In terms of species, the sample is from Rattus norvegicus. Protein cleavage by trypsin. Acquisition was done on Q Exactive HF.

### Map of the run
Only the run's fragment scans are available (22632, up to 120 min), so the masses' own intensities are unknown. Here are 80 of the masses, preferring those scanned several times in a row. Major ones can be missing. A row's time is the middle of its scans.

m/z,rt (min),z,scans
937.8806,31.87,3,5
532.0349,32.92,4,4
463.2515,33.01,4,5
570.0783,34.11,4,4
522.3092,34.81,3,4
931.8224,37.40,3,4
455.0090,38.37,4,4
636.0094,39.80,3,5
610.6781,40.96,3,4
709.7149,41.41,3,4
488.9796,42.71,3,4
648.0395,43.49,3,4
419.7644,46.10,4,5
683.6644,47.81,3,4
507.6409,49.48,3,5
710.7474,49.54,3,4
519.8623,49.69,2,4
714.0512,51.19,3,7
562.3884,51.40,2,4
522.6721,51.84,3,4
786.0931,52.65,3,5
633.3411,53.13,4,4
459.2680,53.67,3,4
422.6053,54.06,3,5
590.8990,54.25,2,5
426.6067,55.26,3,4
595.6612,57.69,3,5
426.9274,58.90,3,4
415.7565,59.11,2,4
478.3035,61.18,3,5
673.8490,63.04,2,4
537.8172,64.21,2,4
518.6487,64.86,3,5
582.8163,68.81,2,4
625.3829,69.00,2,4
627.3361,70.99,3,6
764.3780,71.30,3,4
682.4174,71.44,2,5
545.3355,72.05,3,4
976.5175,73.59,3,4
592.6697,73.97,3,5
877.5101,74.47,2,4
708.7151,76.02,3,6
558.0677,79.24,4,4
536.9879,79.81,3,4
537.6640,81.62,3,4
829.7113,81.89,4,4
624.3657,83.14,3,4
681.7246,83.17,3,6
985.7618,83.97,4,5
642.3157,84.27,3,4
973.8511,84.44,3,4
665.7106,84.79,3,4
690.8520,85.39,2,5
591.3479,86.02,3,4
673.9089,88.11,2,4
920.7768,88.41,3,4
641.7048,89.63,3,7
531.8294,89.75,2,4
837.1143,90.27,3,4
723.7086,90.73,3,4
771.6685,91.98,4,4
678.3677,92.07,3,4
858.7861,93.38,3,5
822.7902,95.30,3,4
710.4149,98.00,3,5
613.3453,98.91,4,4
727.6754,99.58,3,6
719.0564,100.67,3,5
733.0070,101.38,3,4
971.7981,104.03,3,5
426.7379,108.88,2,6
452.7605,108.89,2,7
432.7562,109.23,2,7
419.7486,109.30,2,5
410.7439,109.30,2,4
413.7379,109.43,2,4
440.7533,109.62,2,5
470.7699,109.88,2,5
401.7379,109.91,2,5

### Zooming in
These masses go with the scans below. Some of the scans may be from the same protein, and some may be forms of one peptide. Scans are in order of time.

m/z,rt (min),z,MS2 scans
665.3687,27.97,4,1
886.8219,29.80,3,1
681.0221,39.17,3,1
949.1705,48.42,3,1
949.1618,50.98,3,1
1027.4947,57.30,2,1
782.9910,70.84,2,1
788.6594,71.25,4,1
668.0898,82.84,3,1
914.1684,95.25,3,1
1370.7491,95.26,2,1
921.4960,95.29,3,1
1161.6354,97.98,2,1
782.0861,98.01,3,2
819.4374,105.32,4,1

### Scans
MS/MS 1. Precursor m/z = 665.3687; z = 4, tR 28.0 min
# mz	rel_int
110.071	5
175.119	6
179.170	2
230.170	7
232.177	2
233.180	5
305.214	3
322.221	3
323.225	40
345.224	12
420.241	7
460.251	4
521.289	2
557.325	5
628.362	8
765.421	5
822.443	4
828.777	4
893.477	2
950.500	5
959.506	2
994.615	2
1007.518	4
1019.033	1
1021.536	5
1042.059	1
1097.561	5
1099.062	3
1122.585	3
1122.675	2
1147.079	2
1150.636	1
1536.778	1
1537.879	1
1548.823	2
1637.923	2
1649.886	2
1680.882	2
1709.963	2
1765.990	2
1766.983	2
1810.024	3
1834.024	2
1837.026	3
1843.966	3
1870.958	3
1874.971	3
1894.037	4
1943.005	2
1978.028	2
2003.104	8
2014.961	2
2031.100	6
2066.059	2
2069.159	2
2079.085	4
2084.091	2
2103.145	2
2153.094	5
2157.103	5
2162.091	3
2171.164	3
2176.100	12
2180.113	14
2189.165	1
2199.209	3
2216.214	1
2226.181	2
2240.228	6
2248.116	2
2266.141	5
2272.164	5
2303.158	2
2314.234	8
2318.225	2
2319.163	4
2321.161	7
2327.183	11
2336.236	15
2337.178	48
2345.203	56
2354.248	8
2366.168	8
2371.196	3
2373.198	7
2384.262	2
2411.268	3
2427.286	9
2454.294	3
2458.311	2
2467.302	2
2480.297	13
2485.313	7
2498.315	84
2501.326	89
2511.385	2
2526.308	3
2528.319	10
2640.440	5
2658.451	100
Fragment assignments: y1 +R (175.119); y3 +AV (345.224); y4 +D (460.251); y7 +EK[TMTpro]E (1150.636); y11 (1536.778); y14 +K[TMTpro]EQ (2226.181); b3 +[TMTpro]-QK[TMTpro]E (994.615); b4 +Q (1122.675); b11 (2199.209); b12 +D (2314.234); b14^3+ +AV (828.777); b14-NH3 (2467.302); p (2658.451); intact tag (305.214)
Candidate: [TMTpro]-QK[TMTpro]EQAGEEEK[TMTpro]EDAVR
Match confidence: good
Source protein: Sodium channel protein type 2 subunit alpha (Scn2a, P04775)

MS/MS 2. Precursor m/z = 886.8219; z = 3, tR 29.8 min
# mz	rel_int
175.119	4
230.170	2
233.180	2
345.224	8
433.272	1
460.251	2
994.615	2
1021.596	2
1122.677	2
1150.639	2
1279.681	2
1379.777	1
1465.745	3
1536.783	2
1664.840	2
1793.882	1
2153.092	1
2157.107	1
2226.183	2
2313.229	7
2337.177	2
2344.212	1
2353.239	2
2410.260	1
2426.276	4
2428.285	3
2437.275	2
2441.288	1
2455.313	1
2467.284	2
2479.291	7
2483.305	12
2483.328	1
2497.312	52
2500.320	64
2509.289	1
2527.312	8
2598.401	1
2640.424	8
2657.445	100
The same neutral mass as scan 1, in a different charge state, but 2 min later. The peaks in common include that scan's b3, b4, y1, y3, y4, y7, y11 and y14.
Fragment assignments: y1 +R (175.119); y3 +AV (345.224); y4 +D (460.251); y6 +K[TMTpro]E (1021.596); y7 +E (1150.639); y8 +E (1279.681); y10 +GE (1465.745); y11 +A (1536.783); y12 +Q (1664.840); y13 +E (1793.882); y14 +K[TMTpro] (2226.183); b1 +[TMTpro]-Q (433.272); b3 +K[TMTpro]E (994.615); b4 +Q (1122.677); b7 +AGE (1379.777)
Candidate: [TMTpro]-QK[TMTpro]EQAGEEEK[TMTpro]EDAVR
Match confidence: good
Source protein: Sodium channel protein type 2 subunit alpha (Scn2a, P04775)

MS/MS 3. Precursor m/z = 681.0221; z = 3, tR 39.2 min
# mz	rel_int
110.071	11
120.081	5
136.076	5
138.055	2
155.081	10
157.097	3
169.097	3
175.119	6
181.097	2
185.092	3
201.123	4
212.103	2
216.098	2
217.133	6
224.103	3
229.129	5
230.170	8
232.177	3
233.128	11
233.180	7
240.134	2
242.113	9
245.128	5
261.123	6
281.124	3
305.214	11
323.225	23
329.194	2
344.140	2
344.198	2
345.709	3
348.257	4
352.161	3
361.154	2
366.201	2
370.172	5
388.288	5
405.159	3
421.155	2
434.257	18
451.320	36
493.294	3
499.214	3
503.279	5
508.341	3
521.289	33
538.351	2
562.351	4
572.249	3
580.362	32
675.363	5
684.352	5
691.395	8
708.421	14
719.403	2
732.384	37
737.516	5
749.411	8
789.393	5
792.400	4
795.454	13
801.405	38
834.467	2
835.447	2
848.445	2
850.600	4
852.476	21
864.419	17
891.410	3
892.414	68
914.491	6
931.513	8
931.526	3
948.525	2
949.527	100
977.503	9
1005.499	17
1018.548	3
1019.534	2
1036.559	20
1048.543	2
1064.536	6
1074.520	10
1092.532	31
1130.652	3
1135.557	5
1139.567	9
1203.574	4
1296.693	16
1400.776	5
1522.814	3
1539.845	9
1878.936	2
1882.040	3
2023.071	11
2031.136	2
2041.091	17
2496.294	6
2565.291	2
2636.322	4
Fragment assignments: y1 +K[TMTpro] (451.320); y2 +E (580.362); y3 +Q (708.421); y4 +S (795.454); y5 +G (852.476); y6 +P (949.527); y7 +S (1036.559); b1 +[TMTpro]-E (434.257); b2 +S (521.289); b4 +PG (675.363); b5 +G (732.384); b6 +C[Carbamidomethyl] (892.414); b7 +I (1005.499); b8 +S (1092.532); y2-H2O (562.351); y3-NH3 (691.395); y3-H2O^2+ (345.709); y5-H2O (834.467); y5-NH3 (835.447); y6-H2O (931.513); y7-H2O (1018.548); y7-NH3 (1019.534); b2-H2O (503.279); b8-H2O (1074.520); a2 (493.294); a6 (864.419); a7 (977.503); a8 (1064.536); internal PG (155.081); internal SP-CO (157.097); internal SP (185.092); internal IS (201.123); internal PGG (212.103); internal SQ (216.098); internal SPG-H2O (224.103); internal SPG (242.113); internal C[Carbamidomethyl]IS (361.154); internal PGSQ (370.172); internal PGSQE (499.214); internal PGGC[Carbamidomethyl]IS (572.249); intact tag (305.214)
Candidate: [TMTpro]-ESPGGC[Carbamidomethyl]ISPGSQEK[TMTpro]
Match confidence: firm
Source protein: Microtubule-associated protein 9 (Map9, D3ZAG3)

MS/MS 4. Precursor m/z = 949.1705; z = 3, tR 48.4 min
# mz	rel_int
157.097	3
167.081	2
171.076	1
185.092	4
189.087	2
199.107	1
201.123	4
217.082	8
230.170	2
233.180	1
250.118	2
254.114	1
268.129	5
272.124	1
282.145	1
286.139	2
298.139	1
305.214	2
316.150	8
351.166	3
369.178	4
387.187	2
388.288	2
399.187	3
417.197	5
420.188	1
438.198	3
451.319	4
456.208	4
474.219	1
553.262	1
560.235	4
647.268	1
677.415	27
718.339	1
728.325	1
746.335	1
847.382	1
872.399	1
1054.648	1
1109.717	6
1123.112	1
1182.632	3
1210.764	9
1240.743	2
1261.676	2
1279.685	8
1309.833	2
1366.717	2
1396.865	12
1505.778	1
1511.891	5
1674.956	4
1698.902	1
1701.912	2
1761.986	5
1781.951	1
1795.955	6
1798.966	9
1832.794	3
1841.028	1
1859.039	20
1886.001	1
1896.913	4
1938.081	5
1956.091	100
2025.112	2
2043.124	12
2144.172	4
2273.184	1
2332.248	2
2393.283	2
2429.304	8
Fragment assignments: y1 +K[TMTpro] (451.319); y3 +PE (677.415); y4 +K[TMTpro] (1109.717); y5 +T (1210.764); y6 +V (1309.833); y7 +S (1396.865); y8 +D (1511.891); y9 +Y (1674.956); y10 +S (1761.986); y11 +P (1859.039); y12 +P (1956.091); y13 +S (2043.124); y14 +T (2144.172); y15^2+ +T (1123.112); y16 +S (2332.248); y17 +P (2429.304); b2 +TD (217.082); b3 +V (316.150); b4 +T (417.197); y11-H2O (1841.028); y12-H2O (1938.081); y13-H2O (2025.112); b3-H2O (298.139); b4-H2O (399.187); b9-H2O (872.399); a2 (189.087); internal PS-CO (157.097); internal PS-H2O (167.081); internal PS (185.092); internal TP (199.107); internal VT (201.123); internal TPS-H2O (268.129); internal SPP (282.145); internal TPS (286.139); internal SPPS (369.178); internal TPST (387.187); internal PSTTS (474.219); internal PPSYD (560.235); internal PPSYDS (647.268); intact tag (305.214)
Candidate: TDVTPSTTSPPSYDSVTK[TMTpro]PEK[TMTpro]
Match confidence: firm
Source protein: Sodium channel protein type 2 subunit alpha (Scn2a, P04775)

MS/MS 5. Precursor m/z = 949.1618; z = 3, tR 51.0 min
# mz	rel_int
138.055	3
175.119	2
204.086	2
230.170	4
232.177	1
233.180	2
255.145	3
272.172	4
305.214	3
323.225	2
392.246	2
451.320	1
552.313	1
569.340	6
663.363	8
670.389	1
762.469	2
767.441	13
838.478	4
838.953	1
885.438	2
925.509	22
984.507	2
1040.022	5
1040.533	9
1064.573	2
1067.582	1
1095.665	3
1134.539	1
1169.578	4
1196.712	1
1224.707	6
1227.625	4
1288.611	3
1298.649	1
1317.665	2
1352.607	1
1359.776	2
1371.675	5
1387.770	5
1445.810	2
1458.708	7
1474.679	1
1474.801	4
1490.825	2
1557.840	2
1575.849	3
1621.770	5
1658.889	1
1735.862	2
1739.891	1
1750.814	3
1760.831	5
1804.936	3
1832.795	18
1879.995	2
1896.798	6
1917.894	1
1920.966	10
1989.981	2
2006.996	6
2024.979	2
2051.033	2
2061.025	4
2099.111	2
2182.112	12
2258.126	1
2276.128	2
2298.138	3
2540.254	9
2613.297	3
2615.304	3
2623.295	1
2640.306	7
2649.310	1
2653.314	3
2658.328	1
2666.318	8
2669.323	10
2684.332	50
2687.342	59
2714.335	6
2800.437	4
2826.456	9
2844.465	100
Fragment assignments: y1 +R (175.119); y2 +P (272.172); y5 +PSL (569.340); y6 +T (670.389); y7 +P (767.441); y8 +A (838.478); y9 +S (925.509); y10 +D (1040.533); y11 +E (1169.578); y13 +TT (1371.675); y14 +S (1458.708); y15 +Y (1621.770); y16 +E (1750.814); y18 +DK[TMTpro] (2298.138); y20^2+ +GV (1227.625); b1 +[TMTpro]-S (392.246); b4 +GVD (663.363); b5 +K[TMTpro] (1095.665); b6 +E (1224.707); b7 +Y (1387.770); b8 +S (1474.801); b9 +T (1575.849); b10^2+ +T (838.953); b12 +ED (1920.966); b14^2+ +SA (1040.022); y2-NH3 (255.145); y5-NH3 (552.313); b9-H2O (1557.840); b10-H2O (1658.889); b13-H2O (1989.981); b14-H2O (2061.025); a6 (1196.712); a7 (1359.776); intact tag (305.214)
Candidate: [TMTpro]-SGVDK[TMTpro]EYSTTEDSAPTPSLPR
Match confidence: firm
Source protein: Microtubule-associated protein 9 (Map9, D3ZAG3)

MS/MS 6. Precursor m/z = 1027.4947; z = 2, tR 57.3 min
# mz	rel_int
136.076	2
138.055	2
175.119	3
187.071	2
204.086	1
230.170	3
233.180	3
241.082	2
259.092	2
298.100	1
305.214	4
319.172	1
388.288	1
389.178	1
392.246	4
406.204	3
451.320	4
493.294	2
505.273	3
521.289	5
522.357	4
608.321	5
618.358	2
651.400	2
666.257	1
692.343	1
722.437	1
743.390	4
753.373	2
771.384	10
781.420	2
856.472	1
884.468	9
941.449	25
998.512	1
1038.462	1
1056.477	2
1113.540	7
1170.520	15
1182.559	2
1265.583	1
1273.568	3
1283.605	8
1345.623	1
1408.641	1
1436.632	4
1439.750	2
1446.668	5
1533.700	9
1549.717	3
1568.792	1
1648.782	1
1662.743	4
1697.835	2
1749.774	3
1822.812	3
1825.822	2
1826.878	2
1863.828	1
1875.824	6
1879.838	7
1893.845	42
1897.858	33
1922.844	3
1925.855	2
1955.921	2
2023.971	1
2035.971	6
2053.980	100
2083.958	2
Fragment assignments: y1 +R (175.119); y3 +GS (319.172); y4 +S (406.204); y5 +V (505.273); y6 +I (618.358); y7 +Y (781.420); y8 +C[Carbamidomethyl] (941.449); y9 +D (1056.477); y11 +GG (1170.520); y12 +I (1283.605); y13 +Y (1446.668); y14 +S (1533.700); y15 +E (1662.743); b1 +[TMTpro]-S (392.246); b2 +E (521.289); b3 +S (608.321); b4 +Y (771.384); b5 +I (884.468); b7 +GG (998.512); b8 +D (1113.540); b9 +C[Carbamidomethyl] (1273.568); b10 +Y (1436.632); b11 +I (1549.717); b12 +V (1648.782); y4-NH3 (389.178); y9-H2O (1038.462); y12-H2O (1265.583); b4-H2O (753.373); a2 (493.294); a4 (743.390); a5 (856.472); a10 (1408.641); p (2053.980); imm. Y (136.076); intact tag (305.214)
Candidate: [TMTpro]-SESYIGGDC[Carbamidomethyl]YIVSGSR
Match confidence: firm
Source protein: Neurobeachin (Nbea, A0A8I6AB61)

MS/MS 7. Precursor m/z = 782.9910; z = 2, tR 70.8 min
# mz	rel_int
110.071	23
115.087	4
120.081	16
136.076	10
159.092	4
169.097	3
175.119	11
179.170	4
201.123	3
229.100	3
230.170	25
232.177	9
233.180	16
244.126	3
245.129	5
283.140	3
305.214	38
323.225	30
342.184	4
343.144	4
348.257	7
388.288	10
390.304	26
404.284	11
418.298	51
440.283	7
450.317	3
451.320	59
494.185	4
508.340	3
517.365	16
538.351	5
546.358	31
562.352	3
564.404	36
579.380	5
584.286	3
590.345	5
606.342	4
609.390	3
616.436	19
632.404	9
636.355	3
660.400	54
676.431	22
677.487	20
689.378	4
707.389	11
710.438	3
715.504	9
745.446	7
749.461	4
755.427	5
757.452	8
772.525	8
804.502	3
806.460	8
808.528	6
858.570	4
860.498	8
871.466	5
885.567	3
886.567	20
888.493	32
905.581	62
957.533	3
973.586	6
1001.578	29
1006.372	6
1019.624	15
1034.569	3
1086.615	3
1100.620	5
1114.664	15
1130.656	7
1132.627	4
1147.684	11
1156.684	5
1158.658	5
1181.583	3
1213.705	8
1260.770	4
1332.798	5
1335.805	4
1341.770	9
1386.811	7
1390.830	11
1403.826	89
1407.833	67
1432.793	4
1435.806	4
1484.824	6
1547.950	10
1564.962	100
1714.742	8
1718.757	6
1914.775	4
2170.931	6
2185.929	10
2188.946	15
Fragment assignments: y1 +K[TMTpro] (451.320); y2 +L (564.404); y3 +I (677.487); y4 +M (808.528); y5 +P (905.581); y6 +N (1019.624); y7 +Q (1147.684); b1 +[TMTpro]-I (418.298); b2 +Q (546.358); b3 +N (660.400); b4 +P (757.452); b5 +M (888.493); b6 +I (1001.578); b7 +L (1114.664); y7-NH3 (1130.656); b5-NH3 (871.466); a1 (390.304); a3 (632.404); a5 (860.498); a6 (973.586); internal PMI (342.184); internal NPM (343.144); intact tag (305.214)
Candidate: [TMTpro]-IQNPMILK[TMTpro]
Match confidence: firm
Source protein: Neurobeachin (Nbea, A0A8I6AB61)

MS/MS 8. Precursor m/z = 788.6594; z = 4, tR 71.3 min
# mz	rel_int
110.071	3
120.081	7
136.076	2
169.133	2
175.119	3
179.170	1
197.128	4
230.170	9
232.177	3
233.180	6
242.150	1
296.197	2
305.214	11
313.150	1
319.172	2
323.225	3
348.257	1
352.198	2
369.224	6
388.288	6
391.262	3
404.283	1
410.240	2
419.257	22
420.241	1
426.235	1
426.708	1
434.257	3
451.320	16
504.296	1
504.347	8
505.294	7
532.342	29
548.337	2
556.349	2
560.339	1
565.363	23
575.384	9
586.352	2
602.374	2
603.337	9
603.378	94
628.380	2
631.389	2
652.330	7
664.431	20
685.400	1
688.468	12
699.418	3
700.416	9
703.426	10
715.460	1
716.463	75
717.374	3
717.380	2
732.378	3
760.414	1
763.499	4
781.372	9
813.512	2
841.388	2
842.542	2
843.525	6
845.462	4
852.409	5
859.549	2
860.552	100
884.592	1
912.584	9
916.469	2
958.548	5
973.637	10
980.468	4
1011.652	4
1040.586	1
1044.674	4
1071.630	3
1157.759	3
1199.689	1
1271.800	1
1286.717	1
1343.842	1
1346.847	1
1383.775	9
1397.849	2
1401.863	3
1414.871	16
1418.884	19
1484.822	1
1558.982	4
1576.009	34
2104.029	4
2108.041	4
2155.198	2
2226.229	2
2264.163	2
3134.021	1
Fragment assignments: y1 +R (175.119); y3 +PP (369.224); y5 +PH (603.337); y6 +E (732.378); y7 +I (845.462); y8 +L (958.548); y9 +L (1071.630); y10 +Q (1199.689); y11 +S (1286.717); y12 +P (1383.775); y13 +T (1484.822); b1 +[TMTpro]-E (434.257); b2 +A (505.294); b3 +M[Oxidation] (652.330); b4 +E (781.372); b5 +A (852.409); b6 +Q (980.468); y3-NH3 (352.198); b4-CH4SO (717.374); b6-CH4SO (916.469); imm. H (110.071); imm. F (120.081); intact tag (305.214)
Candidate: [TMTpro]-EAM[Oxidation]EAQIQNFGQTPSQLLIEPHPPR
Match confidence: good
Source protein: Neurobeachin (Nbea, A0A8I6AB61)

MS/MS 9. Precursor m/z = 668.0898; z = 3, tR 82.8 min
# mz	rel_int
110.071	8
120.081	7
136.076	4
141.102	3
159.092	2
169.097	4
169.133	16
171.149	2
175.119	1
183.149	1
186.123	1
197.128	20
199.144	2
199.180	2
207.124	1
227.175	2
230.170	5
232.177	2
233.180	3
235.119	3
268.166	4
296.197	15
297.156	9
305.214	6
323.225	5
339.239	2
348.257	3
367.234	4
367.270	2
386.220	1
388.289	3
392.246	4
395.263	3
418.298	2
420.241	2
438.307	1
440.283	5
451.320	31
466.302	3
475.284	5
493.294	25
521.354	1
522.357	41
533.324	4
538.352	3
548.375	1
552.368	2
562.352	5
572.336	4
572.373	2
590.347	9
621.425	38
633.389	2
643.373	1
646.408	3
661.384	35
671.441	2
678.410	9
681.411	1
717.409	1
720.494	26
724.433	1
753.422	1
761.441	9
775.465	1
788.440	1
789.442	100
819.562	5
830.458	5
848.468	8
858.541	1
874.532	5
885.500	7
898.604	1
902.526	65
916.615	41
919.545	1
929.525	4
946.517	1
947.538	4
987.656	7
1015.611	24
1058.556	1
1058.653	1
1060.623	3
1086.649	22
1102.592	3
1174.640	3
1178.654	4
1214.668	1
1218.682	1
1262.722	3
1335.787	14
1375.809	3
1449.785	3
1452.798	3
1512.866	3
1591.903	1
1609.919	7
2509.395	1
Fragment assignments: y1 +K[TMTpro] (451.320); y2 +A (522.357); y3 +V (621.425); y4 +V (720.494); y5 +V (819.562); y6 +P (916.615); y7 +A (987.656); y10^2+ +QLI (671.441); b1 +[TMTpro]-S (392.246); b2 +T (493.294); b3 +P (590.347); b4 +A (661.384); b5 +Q (789.442); b6 +L (902.526); b7 +I (1015.611); b8 +A (1086.649); b2-H2O (475.284); b3-H2O (572.336); b4-H2O (643.373); b6-NH3 (885.500); a3 (562.352); a4 (633.389); a6 (874.532); a8 (1058.653); internal PA-CO (141.102); internal PA (169.097); internal PV-CO (169.133); internal VV-CO (171.149); internal PV (197.128); internal VV (199.144); internal LI-CO (199.180); internal LI (227.175); internal APV (268.166); internal PVV (296.197); internal PAQ (297.156); internal APVV (367.234); internal LIAP (395.263); internal PVVVA (466.302); intact tag (305.214)
Candidate: [TMTpro]-STPAQLIAPVVVAK[TMTpro]
Match confidence: firm
Source protein: Neurobeachin (Nbea, A0A8I6AB61)

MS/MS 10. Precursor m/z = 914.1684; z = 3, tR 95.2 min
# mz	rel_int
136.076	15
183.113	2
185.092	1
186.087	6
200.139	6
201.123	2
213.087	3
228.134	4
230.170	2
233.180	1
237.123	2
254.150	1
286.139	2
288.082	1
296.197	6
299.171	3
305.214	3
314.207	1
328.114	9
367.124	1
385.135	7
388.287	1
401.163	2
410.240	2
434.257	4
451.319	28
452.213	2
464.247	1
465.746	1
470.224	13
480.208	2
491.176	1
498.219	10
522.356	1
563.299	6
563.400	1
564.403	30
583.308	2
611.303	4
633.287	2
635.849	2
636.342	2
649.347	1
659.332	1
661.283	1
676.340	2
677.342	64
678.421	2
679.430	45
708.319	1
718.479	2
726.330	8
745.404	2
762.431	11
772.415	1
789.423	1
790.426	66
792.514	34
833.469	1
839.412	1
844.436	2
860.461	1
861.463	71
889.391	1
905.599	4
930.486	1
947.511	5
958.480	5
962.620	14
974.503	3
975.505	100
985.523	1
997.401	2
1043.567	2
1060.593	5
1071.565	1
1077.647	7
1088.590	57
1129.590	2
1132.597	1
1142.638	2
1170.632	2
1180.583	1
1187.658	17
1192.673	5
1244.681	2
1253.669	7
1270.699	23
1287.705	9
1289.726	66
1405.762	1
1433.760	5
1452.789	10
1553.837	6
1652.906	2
Fragment assignments: y1 +K[TMTpro] (451.319); y2 +L (564.403); y3 +D (679.430); y4 +I (792.514); y5 +L (905.599); y6 +G (962.620); y7 +D (1077.647); y8 +D (1192.673); y9 +P (1289.726); y10 +Y (1452.789); y11 +T (1553.837); y12 +V (1652.906); b1 +[TMTpro]-E (434.257); b2 +E (563.299); b3 +N (677.342); b4 +I (790.426); b5 +A (861.463); b6 +N (975.505); b7 +I (1088.590); b8 +V (1187.658); b3-H2O (659.332); b4-H2O (772.415); b5-NH3 (844.436); b6-NH3 (958.480); b7-NH3 (1071.565); b8-NH3 (1170.632); b9-H2O (1270.699); b10-H2O (1433.760); a3 (649.347); a4 (762.431); a5 (833.469); a6 (947.511); a7 (1060.593); internal VT-H2O (183.113); internal PD-CO (185.092); internal AN (186.087); internal NI-CO (200.139); internal VT (201.123); internal PD (213.087); internal NI (228.134); internal DGL (286.139); internal DDG (288.082); internal IVT-H2O (296.197); internal NIA (299.171); internal IVT (314.207); internal PDD (328.114); internal PDDG (385.135); internal DDGL (401.163); internal YPDD (491.176); internal PDDGL (498.219); internal PDDGLI (611.303); imm. Y (136.076); intact tag (305.214)
Candidate: [TMTpro]-EENIANIVTYPDDGLIDLK[TMTpro]
Match confidence: firm
Source protein: Sodium/potassium-transporting ATPase subunit beta-3 (Atp1b3, Q63377)

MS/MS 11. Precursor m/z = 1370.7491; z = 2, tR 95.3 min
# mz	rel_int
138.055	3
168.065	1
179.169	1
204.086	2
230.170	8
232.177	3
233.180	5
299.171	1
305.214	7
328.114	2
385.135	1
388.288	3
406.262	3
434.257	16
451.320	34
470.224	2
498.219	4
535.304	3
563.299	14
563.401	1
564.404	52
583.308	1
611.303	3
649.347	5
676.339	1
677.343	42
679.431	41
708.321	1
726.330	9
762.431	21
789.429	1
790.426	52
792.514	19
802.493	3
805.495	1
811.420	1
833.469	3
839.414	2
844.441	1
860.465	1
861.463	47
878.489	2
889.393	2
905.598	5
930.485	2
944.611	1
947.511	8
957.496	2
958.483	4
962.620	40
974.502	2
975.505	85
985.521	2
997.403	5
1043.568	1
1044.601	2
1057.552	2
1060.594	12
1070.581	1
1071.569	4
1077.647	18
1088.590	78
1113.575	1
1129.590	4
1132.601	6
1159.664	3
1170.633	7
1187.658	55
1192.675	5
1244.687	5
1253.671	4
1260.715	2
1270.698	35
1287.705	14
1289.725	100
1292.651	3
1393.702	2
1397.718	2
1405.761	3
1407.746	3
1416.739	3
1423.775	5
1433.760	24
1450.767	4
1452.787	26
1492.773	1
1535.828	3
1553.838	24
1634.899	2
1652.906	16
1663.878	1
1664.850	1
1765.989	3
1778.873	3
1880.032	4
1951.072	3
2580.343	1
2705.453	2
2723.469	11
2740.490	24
Same neutral mass as scan 10, at another charge and at about the same time. Shared peaks include scan 10's y5, y6, y7, y8, y9, y10, y11 and y12.
Fragment assignments: y1 +K[TMTpro] (451.320); y2 +L (564.404); y3 +D (679.431); y4 +I (792.514); y5 +L (905.598); y6 +G (962.620); y7 +D (1077.647); y8 +D (1192.675); y9 +P (1289.725); y10 +Y (1452.787); y11 +T (1553.838); y12 +V (1652.906); y13 +I (1765.989); y14 +N (1880.032); y15 +A (1951.072); b1 +[TMTpro]-E (434.257); b2 +E (563.299); b3 +N (677.343); b4 +I (790.426); b5 +A (861.463); b6 +N (975.505); b7 +I (1088.590); b8 +V (1187.658); b13 (1778.873); y6-H2O (944.611); y11-H2O (1535.828); y12-H2O (1634.899); b5-NH3 (844.441); b6-H2O (957.496); b6-NH3 (958.483); b7-H2O (1070.581); b7-NH3 (1071.569); b8-NH3 (1170.633); b9-H2O (1270.698); b10-H2O (1433.760); a1 (406.262); a2 (535.304); a3 (649.347); a4 (762.431); a5 (833.469); a6 (947.511); a7 (1060.594); a8 (1159.664); p (2740.490); internal NIA (299.171); internal PDD (328.114); internal PDDG (385.135); internal PDDGL (498.219); internal PDDGLI (611.303); intact tag (305.214)
Candidate: [TMTpro]-EENIANIVTYPDDGLIDLK[TMTpro]
Match confidence: firm
Source protein: Sodium/potassium-transporting ATPase subunit beta-3 (Atp1b3, Q63377)

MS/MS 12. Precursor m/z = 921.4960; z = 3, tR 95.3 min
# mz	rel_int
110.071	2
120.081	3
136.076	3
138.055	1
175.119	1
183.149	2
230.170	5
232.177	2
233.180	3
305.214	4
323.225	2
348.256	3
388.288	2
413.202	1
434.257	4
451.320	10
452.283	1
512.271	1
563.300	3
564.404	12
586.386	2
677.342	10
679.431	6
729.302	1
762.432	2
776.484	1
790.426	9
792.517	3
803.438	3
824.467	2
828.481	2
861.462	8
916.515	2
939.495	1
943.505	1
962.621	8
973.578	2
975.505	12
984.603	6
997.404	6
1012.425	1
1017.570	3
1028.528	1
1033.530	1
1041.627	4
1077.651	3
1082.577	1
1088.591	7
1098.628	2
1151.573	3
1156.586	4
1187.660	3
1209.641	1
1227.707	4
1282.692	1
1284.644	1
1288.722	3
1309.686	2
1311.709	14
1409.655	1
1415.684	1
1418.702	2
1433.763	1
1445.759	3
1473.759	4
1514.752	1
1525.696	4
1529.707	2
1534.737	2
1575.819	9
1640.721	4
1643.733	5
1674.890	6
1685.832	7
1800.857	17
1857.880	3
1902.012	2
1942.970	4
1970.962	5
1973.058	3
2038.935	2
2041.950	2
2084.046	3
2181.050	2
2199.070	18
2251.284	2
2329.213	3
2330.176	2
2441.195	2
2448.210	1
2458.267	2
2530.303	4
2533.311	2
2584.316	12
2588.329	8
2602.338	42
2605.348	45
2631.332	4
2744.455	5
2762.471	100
Relative to scan 11, this peptide measures about 21.98 Da heavier. Shared peaks include that scan's b7, b8, y1, y2, y3, y4, y6 and y7. Shifted by that mass: that scan's b13 to 1800.857, y9 to 1311.709, y11 to 1575.819, y12 to 1674.890, y14 to 1902.012.
Fragment assignments: y1 +K[TMTpro] (451.320); y2 +L (564.404); y3 +D (679.431); y4 +I (792.517); y6 +GL (962.621); y7 +D (1077.651); y9 +PD[Cation:Na] (1311.709); y11 +TY (1575.819); y12 +V (1674.890); y14 +NI (1902.012); y15 +A (1973.058); y18 +ENI (2329.213); b1 +[TMTpro]-E (434.257); b2 +E (563.300); b3 +N (677.342); b4 +I (790.426); b5 +A (861.462); b6 +N (975.505); b7 +I (1088.591); b8 +V (1187.660); b12 (1685.832); b13 +D (1800.857); b14 +G (1857.880); b15 +L (1970.962); b16 +I (2084.046); b17 +D (2199.070); b10-H2O (1433.763); b17-H2O (2181.050); a4 (762.432); a15 (1942.970); p (2762.471); imm. Y (136.076); intact tag (305.214)
Candidate: [TMTpro]-EENIANIVTYPDDGLIDLK[TMTpro], carrying a sodium ion in place of a proton (+21.982 Da) at an undetermined site
Match confidence: good
Source protein: Sodium/potassium-transporting ATPase subunit beta-3 (Atp1b3, Q63377)

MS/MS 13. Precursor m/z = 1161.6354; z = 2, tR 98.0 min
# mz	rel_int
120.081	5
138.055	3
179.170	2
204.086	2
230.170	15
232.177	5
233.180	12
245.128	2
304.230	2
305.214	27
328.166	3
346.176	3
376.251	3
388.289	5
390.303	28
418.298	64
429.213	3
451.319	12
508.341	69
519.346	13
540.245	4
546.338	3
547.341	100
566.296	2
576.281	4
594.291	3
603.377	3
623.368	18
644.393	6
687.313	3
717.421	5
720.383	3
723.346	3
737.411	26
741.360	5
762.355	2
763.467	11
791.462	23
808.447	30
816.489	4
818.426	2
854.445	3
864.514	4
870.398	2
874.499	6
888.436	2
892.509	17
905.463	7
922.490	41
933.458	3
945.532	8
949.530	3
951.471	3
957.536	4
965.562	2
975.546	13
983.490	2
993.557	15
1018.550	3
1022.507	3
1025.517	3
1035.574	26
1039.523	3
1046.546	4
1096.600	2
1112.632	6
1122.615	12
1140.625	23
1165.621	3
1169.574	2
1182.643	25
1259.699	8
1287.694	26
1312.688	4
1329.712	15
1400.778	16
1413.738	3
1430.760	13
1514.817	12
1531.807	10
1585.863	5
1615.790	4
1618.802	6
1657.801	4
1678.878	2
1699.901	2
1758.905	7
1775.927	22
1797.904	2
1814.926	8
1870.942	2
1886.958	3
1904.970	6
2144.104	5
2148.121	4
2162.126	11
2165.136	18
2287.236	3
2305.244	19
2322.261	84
Fragment assignments: y1 +K[TMTpro] (451.319); y2 +G (508.341); y3 +D (623.368); y4 +N (737.411); y5 +A (808.447); y6 +N (922.490); y7 +L (1035.574); y8 +F (1182.643); y9 +F (1329.712); y10 +T (1430.760); y11 +T (1531.807); y12 +F (1678.878); y13 +P (1775.927); y14 +E (1904.970); b1 +[TMTpro]-I (418.298); b2 +E (547.341); b3 +P (644.393); b4 +F (791.462); b5 +T (892.509); b6 +T (993.557); b7 +F (1140.625); b8 +F (1287.694); b9 +L (1400.778); b10 +N (1514.817); b11 +A (1585.863); b12 +N (1699.901); b13 +D (1814.926); y4-NH3 (720.383); y6-NH3 (905.463); y7-NH3 (1018.550); y8-NH3 (1165.621); y9-NH3 (1312.688); y10-NH3 (1413.738); y13-NH3 (1758.905); y14-H2O (1886.958); b5-H2O (874.499); b6-H2O (975.546); b7-H2O (1122.615); b13-NH3 (1797.904); a1 (390.303); a2 (519.346); a4 (763.467); a5 (864.514); a6 (965.562); a7 (1112.632); a8 (1259.699); p (2322.261); internal PF (245.128); internal PFT-H2O (328.166); internal PFT (346.176); internal PFTTF (594.291); internal PFTTFF (741.360); imm. F (120.081); intact tag (305.214)
Candidate: [TMTpro]-IEPFTTFFLNANDGK[TMTpro]
Match confidence: firm
Source protein: Neurobeachin (Nbea, A0A8I6AB61)

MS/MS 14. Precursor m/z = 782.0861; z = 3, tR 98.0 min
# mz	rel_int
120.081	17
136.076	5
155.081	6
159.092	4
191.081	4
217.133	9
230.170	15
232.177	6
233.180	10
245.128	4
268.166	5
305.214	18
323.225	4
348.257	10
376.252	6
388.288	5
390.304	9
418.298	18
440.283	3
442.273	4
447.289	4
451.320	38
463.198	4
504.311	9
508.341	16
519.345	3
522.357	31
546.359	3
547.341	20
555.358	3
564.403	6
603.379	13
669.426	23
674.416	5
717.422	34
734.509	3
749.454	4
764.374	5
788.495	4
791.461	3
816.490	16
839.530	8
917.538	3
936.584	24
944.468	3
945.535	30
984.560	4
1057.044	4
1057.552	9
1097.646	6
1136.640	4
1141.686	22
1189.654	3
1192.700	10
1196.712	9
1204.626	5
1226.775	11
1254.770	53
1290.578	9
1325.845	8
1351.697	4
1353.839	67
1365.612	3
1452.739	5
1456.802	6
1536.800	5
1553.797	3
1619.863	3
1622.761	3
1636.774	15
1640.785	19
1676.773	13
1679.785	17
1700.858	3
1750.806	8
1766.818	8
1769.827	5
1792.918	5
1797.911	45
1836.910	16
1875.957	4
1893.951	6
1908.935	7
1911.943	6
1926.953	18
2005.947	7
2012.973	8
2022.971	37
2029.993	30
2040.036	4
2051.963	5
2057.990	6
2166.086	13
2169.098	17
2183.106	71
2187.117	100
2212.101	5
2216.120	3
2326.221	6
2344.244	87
Relative to scan 13, this peptide measures about 21.98 Da heavier. Recurring here: that scan's b1, b2, b4, y1 and y2. Moved by the same mass: that scan's b13 to 1836.910, y6 to 944.468, y7 to 1057.552, y8 to 1204.626, y9 to 1351.697.
Fragment assignments: y1 +K[TMTpro] (451.320); y2 +G (508.341); y6 (944.468); y7 +L (1057.552); y8 +F (1204.626); y9 +F (1351.697); y10 +T (1452.739); y11 +T (1553.797); y12 +F (1700.858); y13 +P (1797.911); y14 +E (1926.953); b1 +[TMTpro]-I (418.298); b2 +E (547.341); b4 +PF (791.461); b13 (1836.910); y14-H2O (1908.935); a1 (390.304); a2 (519.345); p (2344.244); imm. F (120.081); intact tag (305.214)
Candidate: [TMTpro]-IEPFTTFFLNANDGK[TMTpro] with a sodium ion in place of a proton (+21.982 Da) (unlocalised)
Match confidence: good
Source protein: Neurobeachin (Nbea, A0A8I6AB61)

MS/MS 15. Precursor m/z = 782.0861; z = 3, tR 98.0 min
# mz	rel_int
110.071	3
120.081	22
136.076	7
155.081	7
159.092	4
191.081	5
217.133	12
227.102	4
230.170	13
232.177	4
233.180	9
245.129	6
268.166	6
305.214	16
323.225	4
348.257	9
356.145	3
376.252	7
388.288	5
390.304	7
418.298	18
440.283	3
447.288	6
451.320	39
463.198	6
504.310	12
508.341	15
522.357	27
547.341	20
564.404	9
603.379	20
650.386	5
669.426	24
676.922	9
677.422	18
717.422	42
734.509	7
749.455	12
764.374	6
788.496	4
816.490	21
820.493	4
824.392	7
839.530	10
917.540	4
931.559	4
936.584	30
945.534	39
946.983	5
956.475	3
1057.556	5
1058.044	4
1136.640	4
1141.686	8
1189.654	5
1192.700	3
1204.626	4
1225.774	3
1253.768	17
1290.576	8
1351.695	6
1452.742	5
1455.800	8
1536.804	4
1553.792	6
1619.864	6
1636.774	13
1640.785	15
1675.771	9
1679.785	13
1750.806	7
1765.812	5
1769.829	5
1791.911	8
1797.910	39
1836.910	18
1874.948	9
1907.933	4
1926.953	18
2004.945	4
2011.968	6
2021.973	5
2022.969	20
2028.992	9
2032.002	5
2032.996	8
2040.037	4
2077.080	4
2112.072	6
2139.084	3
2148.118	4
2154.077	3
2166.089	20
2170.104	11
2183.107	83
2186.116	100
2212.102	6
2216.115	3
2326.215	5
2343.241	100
The same precursor as scan 14 and at about the same time. Shared peaks include that scan's y2, y7, y8, y9, y10, y11, y13 and y14.
Fragment assignments: y1 +K[TMTpro] (451.320); y2 +G (508.341); y7 (1057.556); y8 +F (1204.626); y9 +F (1351.695); y10 +T (1452.742); y11 +T (1553.792); y13 +PF (1797.910); y14 +E (1926.953); b1 +[TMTpro]-I (418.298); b2 +E (547.341); b13 (1836.910); a1 (390.304); imm. F (120.081); intact tag (305.214)
Candidate: [TMTpro]-IEPFTTFFLNANDGK[TMTpro] + a sodium ion in place of a proton (+21.982 Da) (site open)
Match confidence: good
Source protein: Neurobeachin (Nbea, A0A8I6AB61)

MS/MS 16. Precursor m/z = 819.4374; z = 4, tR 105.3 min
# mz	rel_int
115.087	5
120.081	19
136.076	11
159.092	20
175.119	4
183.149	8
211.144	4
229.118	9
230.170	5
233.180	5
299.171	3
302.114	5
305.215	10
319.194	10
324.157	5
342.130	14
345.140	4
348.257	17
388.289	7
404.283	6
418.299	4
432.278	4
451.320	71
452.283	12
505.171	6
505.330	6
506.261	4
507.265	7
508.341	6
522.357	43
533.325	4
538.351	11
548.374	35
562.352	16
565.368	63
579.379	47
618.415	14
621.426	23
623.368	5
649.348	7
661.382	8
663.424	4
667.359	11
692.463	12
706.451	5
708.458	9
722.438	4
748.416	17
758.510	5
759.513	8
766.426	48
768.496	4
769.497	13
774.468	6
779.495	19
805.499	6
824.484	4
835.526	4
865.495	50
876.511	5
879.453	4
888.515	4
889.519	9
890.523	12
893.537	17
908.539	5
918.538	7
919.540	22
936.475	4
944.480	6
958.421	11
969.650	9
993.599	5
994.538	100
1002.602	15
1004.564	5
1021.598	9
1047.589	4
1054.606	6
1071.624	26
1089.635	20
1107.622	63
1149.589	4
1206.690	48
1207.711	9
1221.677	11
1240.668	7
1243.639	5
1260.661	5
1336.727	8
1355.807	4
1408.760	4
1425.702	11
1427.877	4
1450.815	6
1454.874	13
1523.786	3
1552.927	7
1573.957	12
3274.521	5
Fragment assignments: y1 +K[TMTpro] (451.320); y2 +Q (579.379); y3 +I (692.463); y4 +S (779.495); y5 +N (893.537); y6 +Q (1021.598); y8 +EW (1336.727); b4 (667.359); b5 +V (766.426); b6 +V (865.495); b7 +E (994.538); b8 +L (1107.622); b9 +V (1206.690); b11 +ML (1450.815); y2-NH3 (562.352); y5-NH3 (876.511); y6-NH3 (1004.564); b4-H2O (649.348); b5-H2O (748.416); internal VE (229.118); internal SQE (345.140); internal C[Carbamidomethyl]SQE (505.171); imm. W (159.092); intact tag (305.215)
Candidate: [TMTpro]-SSTSVVELVMLLC[Carbamidomethyl]SQEWQNSIQK[TMTpro]
Match confidence: firm
Source protein: Neurobeachin (Nbea, A0A8I6AB61)

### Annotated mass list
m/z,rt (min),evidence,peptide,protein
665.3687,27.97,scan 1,[TMTpro]-QK[TMTpro]EQAGEEEK[TMTpro]EDAVR,Scn2a
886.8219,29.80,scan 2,[TMTpro]-QK[TMTpro]EQAGEEEK[TMTpro]EDAVR,Scn2a
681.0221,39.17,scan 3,[TMTpro]-ESPGGC[Carbamidomethyl]ISPGSQEK[TMTpro],Map9
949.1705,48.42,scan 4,TDVTPSTTSPPSYDSVTK[TMTpro]PEK[TMTpro],Scn2a
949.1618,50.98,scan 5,[TMTpro]-SGVDK[TMTpro]EYSTTEDSAPTPSLPR,Map9
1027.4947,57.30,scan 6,[TMTpro]-SESYIGGDC[Carbamidomethyl]YIVSGSR,Nbea
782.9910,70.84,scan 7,[TMTpro]-IQNPMILK[TMTpro],Nbea
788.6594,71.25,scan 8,[TMTpro]-EAM[Oxidation]EAQIQNFGQTPSQLLIEPHPPR,Nbea
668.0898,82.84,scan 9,[TMTpro]-STPAQLIAPVVVAK[TMTpro],Nbea
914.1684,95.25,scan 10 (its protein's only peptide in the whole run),[TMTpro]-EENIANIVTYPDDGLIDLK[TMTpro],Atp1b3 (rests on one peptide)
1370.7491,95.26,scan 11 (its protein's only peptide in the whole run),[TMTpro]-EENIANIVTYPDDGLIDLK[TMTpro],Atp1b3 (rests on one peptide)
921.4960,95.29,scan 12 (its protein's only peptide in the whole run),"[TMTpro]-EENIANIVTYPDDGLIDLK[TMTpro] plus a sodium ion in place of a proton (+21.982 Da), site not determined",Atp1b3 (rests on one peptide)
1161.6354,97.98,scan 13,[TMTpro]-IEPFTTFFLNANDGK[TMTpro],Nbea
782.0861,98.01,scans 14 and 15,[TMTpro]-IEPFTTFFLNANDGK[TMTpro] + a sodium ion in place of a proton (+21.982 Da) (site open),Nbea
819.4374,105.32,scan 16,[TMTpro]-SSTSVVELVMLLC[Carbamidomethyl]SQEWQNSIQK[TMTpro],Nbea

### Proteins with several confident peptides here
- Scans 1, 2 and 4: 2 peptides of Sodium channel protein type 2 subunit alpha (Scn2a, P04775). These scans cover residues 510-524 and 1963-1983 of its 2005 residues.
- Scans 3 and 5: 2 peptides of Microtubule-associated protein 9 (Map9, D3ZAG3). These scans cover residues 196-216 and 250-263 of its 646 residues.
- Scans 6, 7, 8, 9, 13, 14, 15 and 16: 6 peptides of Neurobeachin (Nbea, A0A8I6AB61). These scans cover residues 831-838, 1924-1946, 2147-2160, 2384-2398, 2531-2555 and 2721-2736 of its 2938 residues.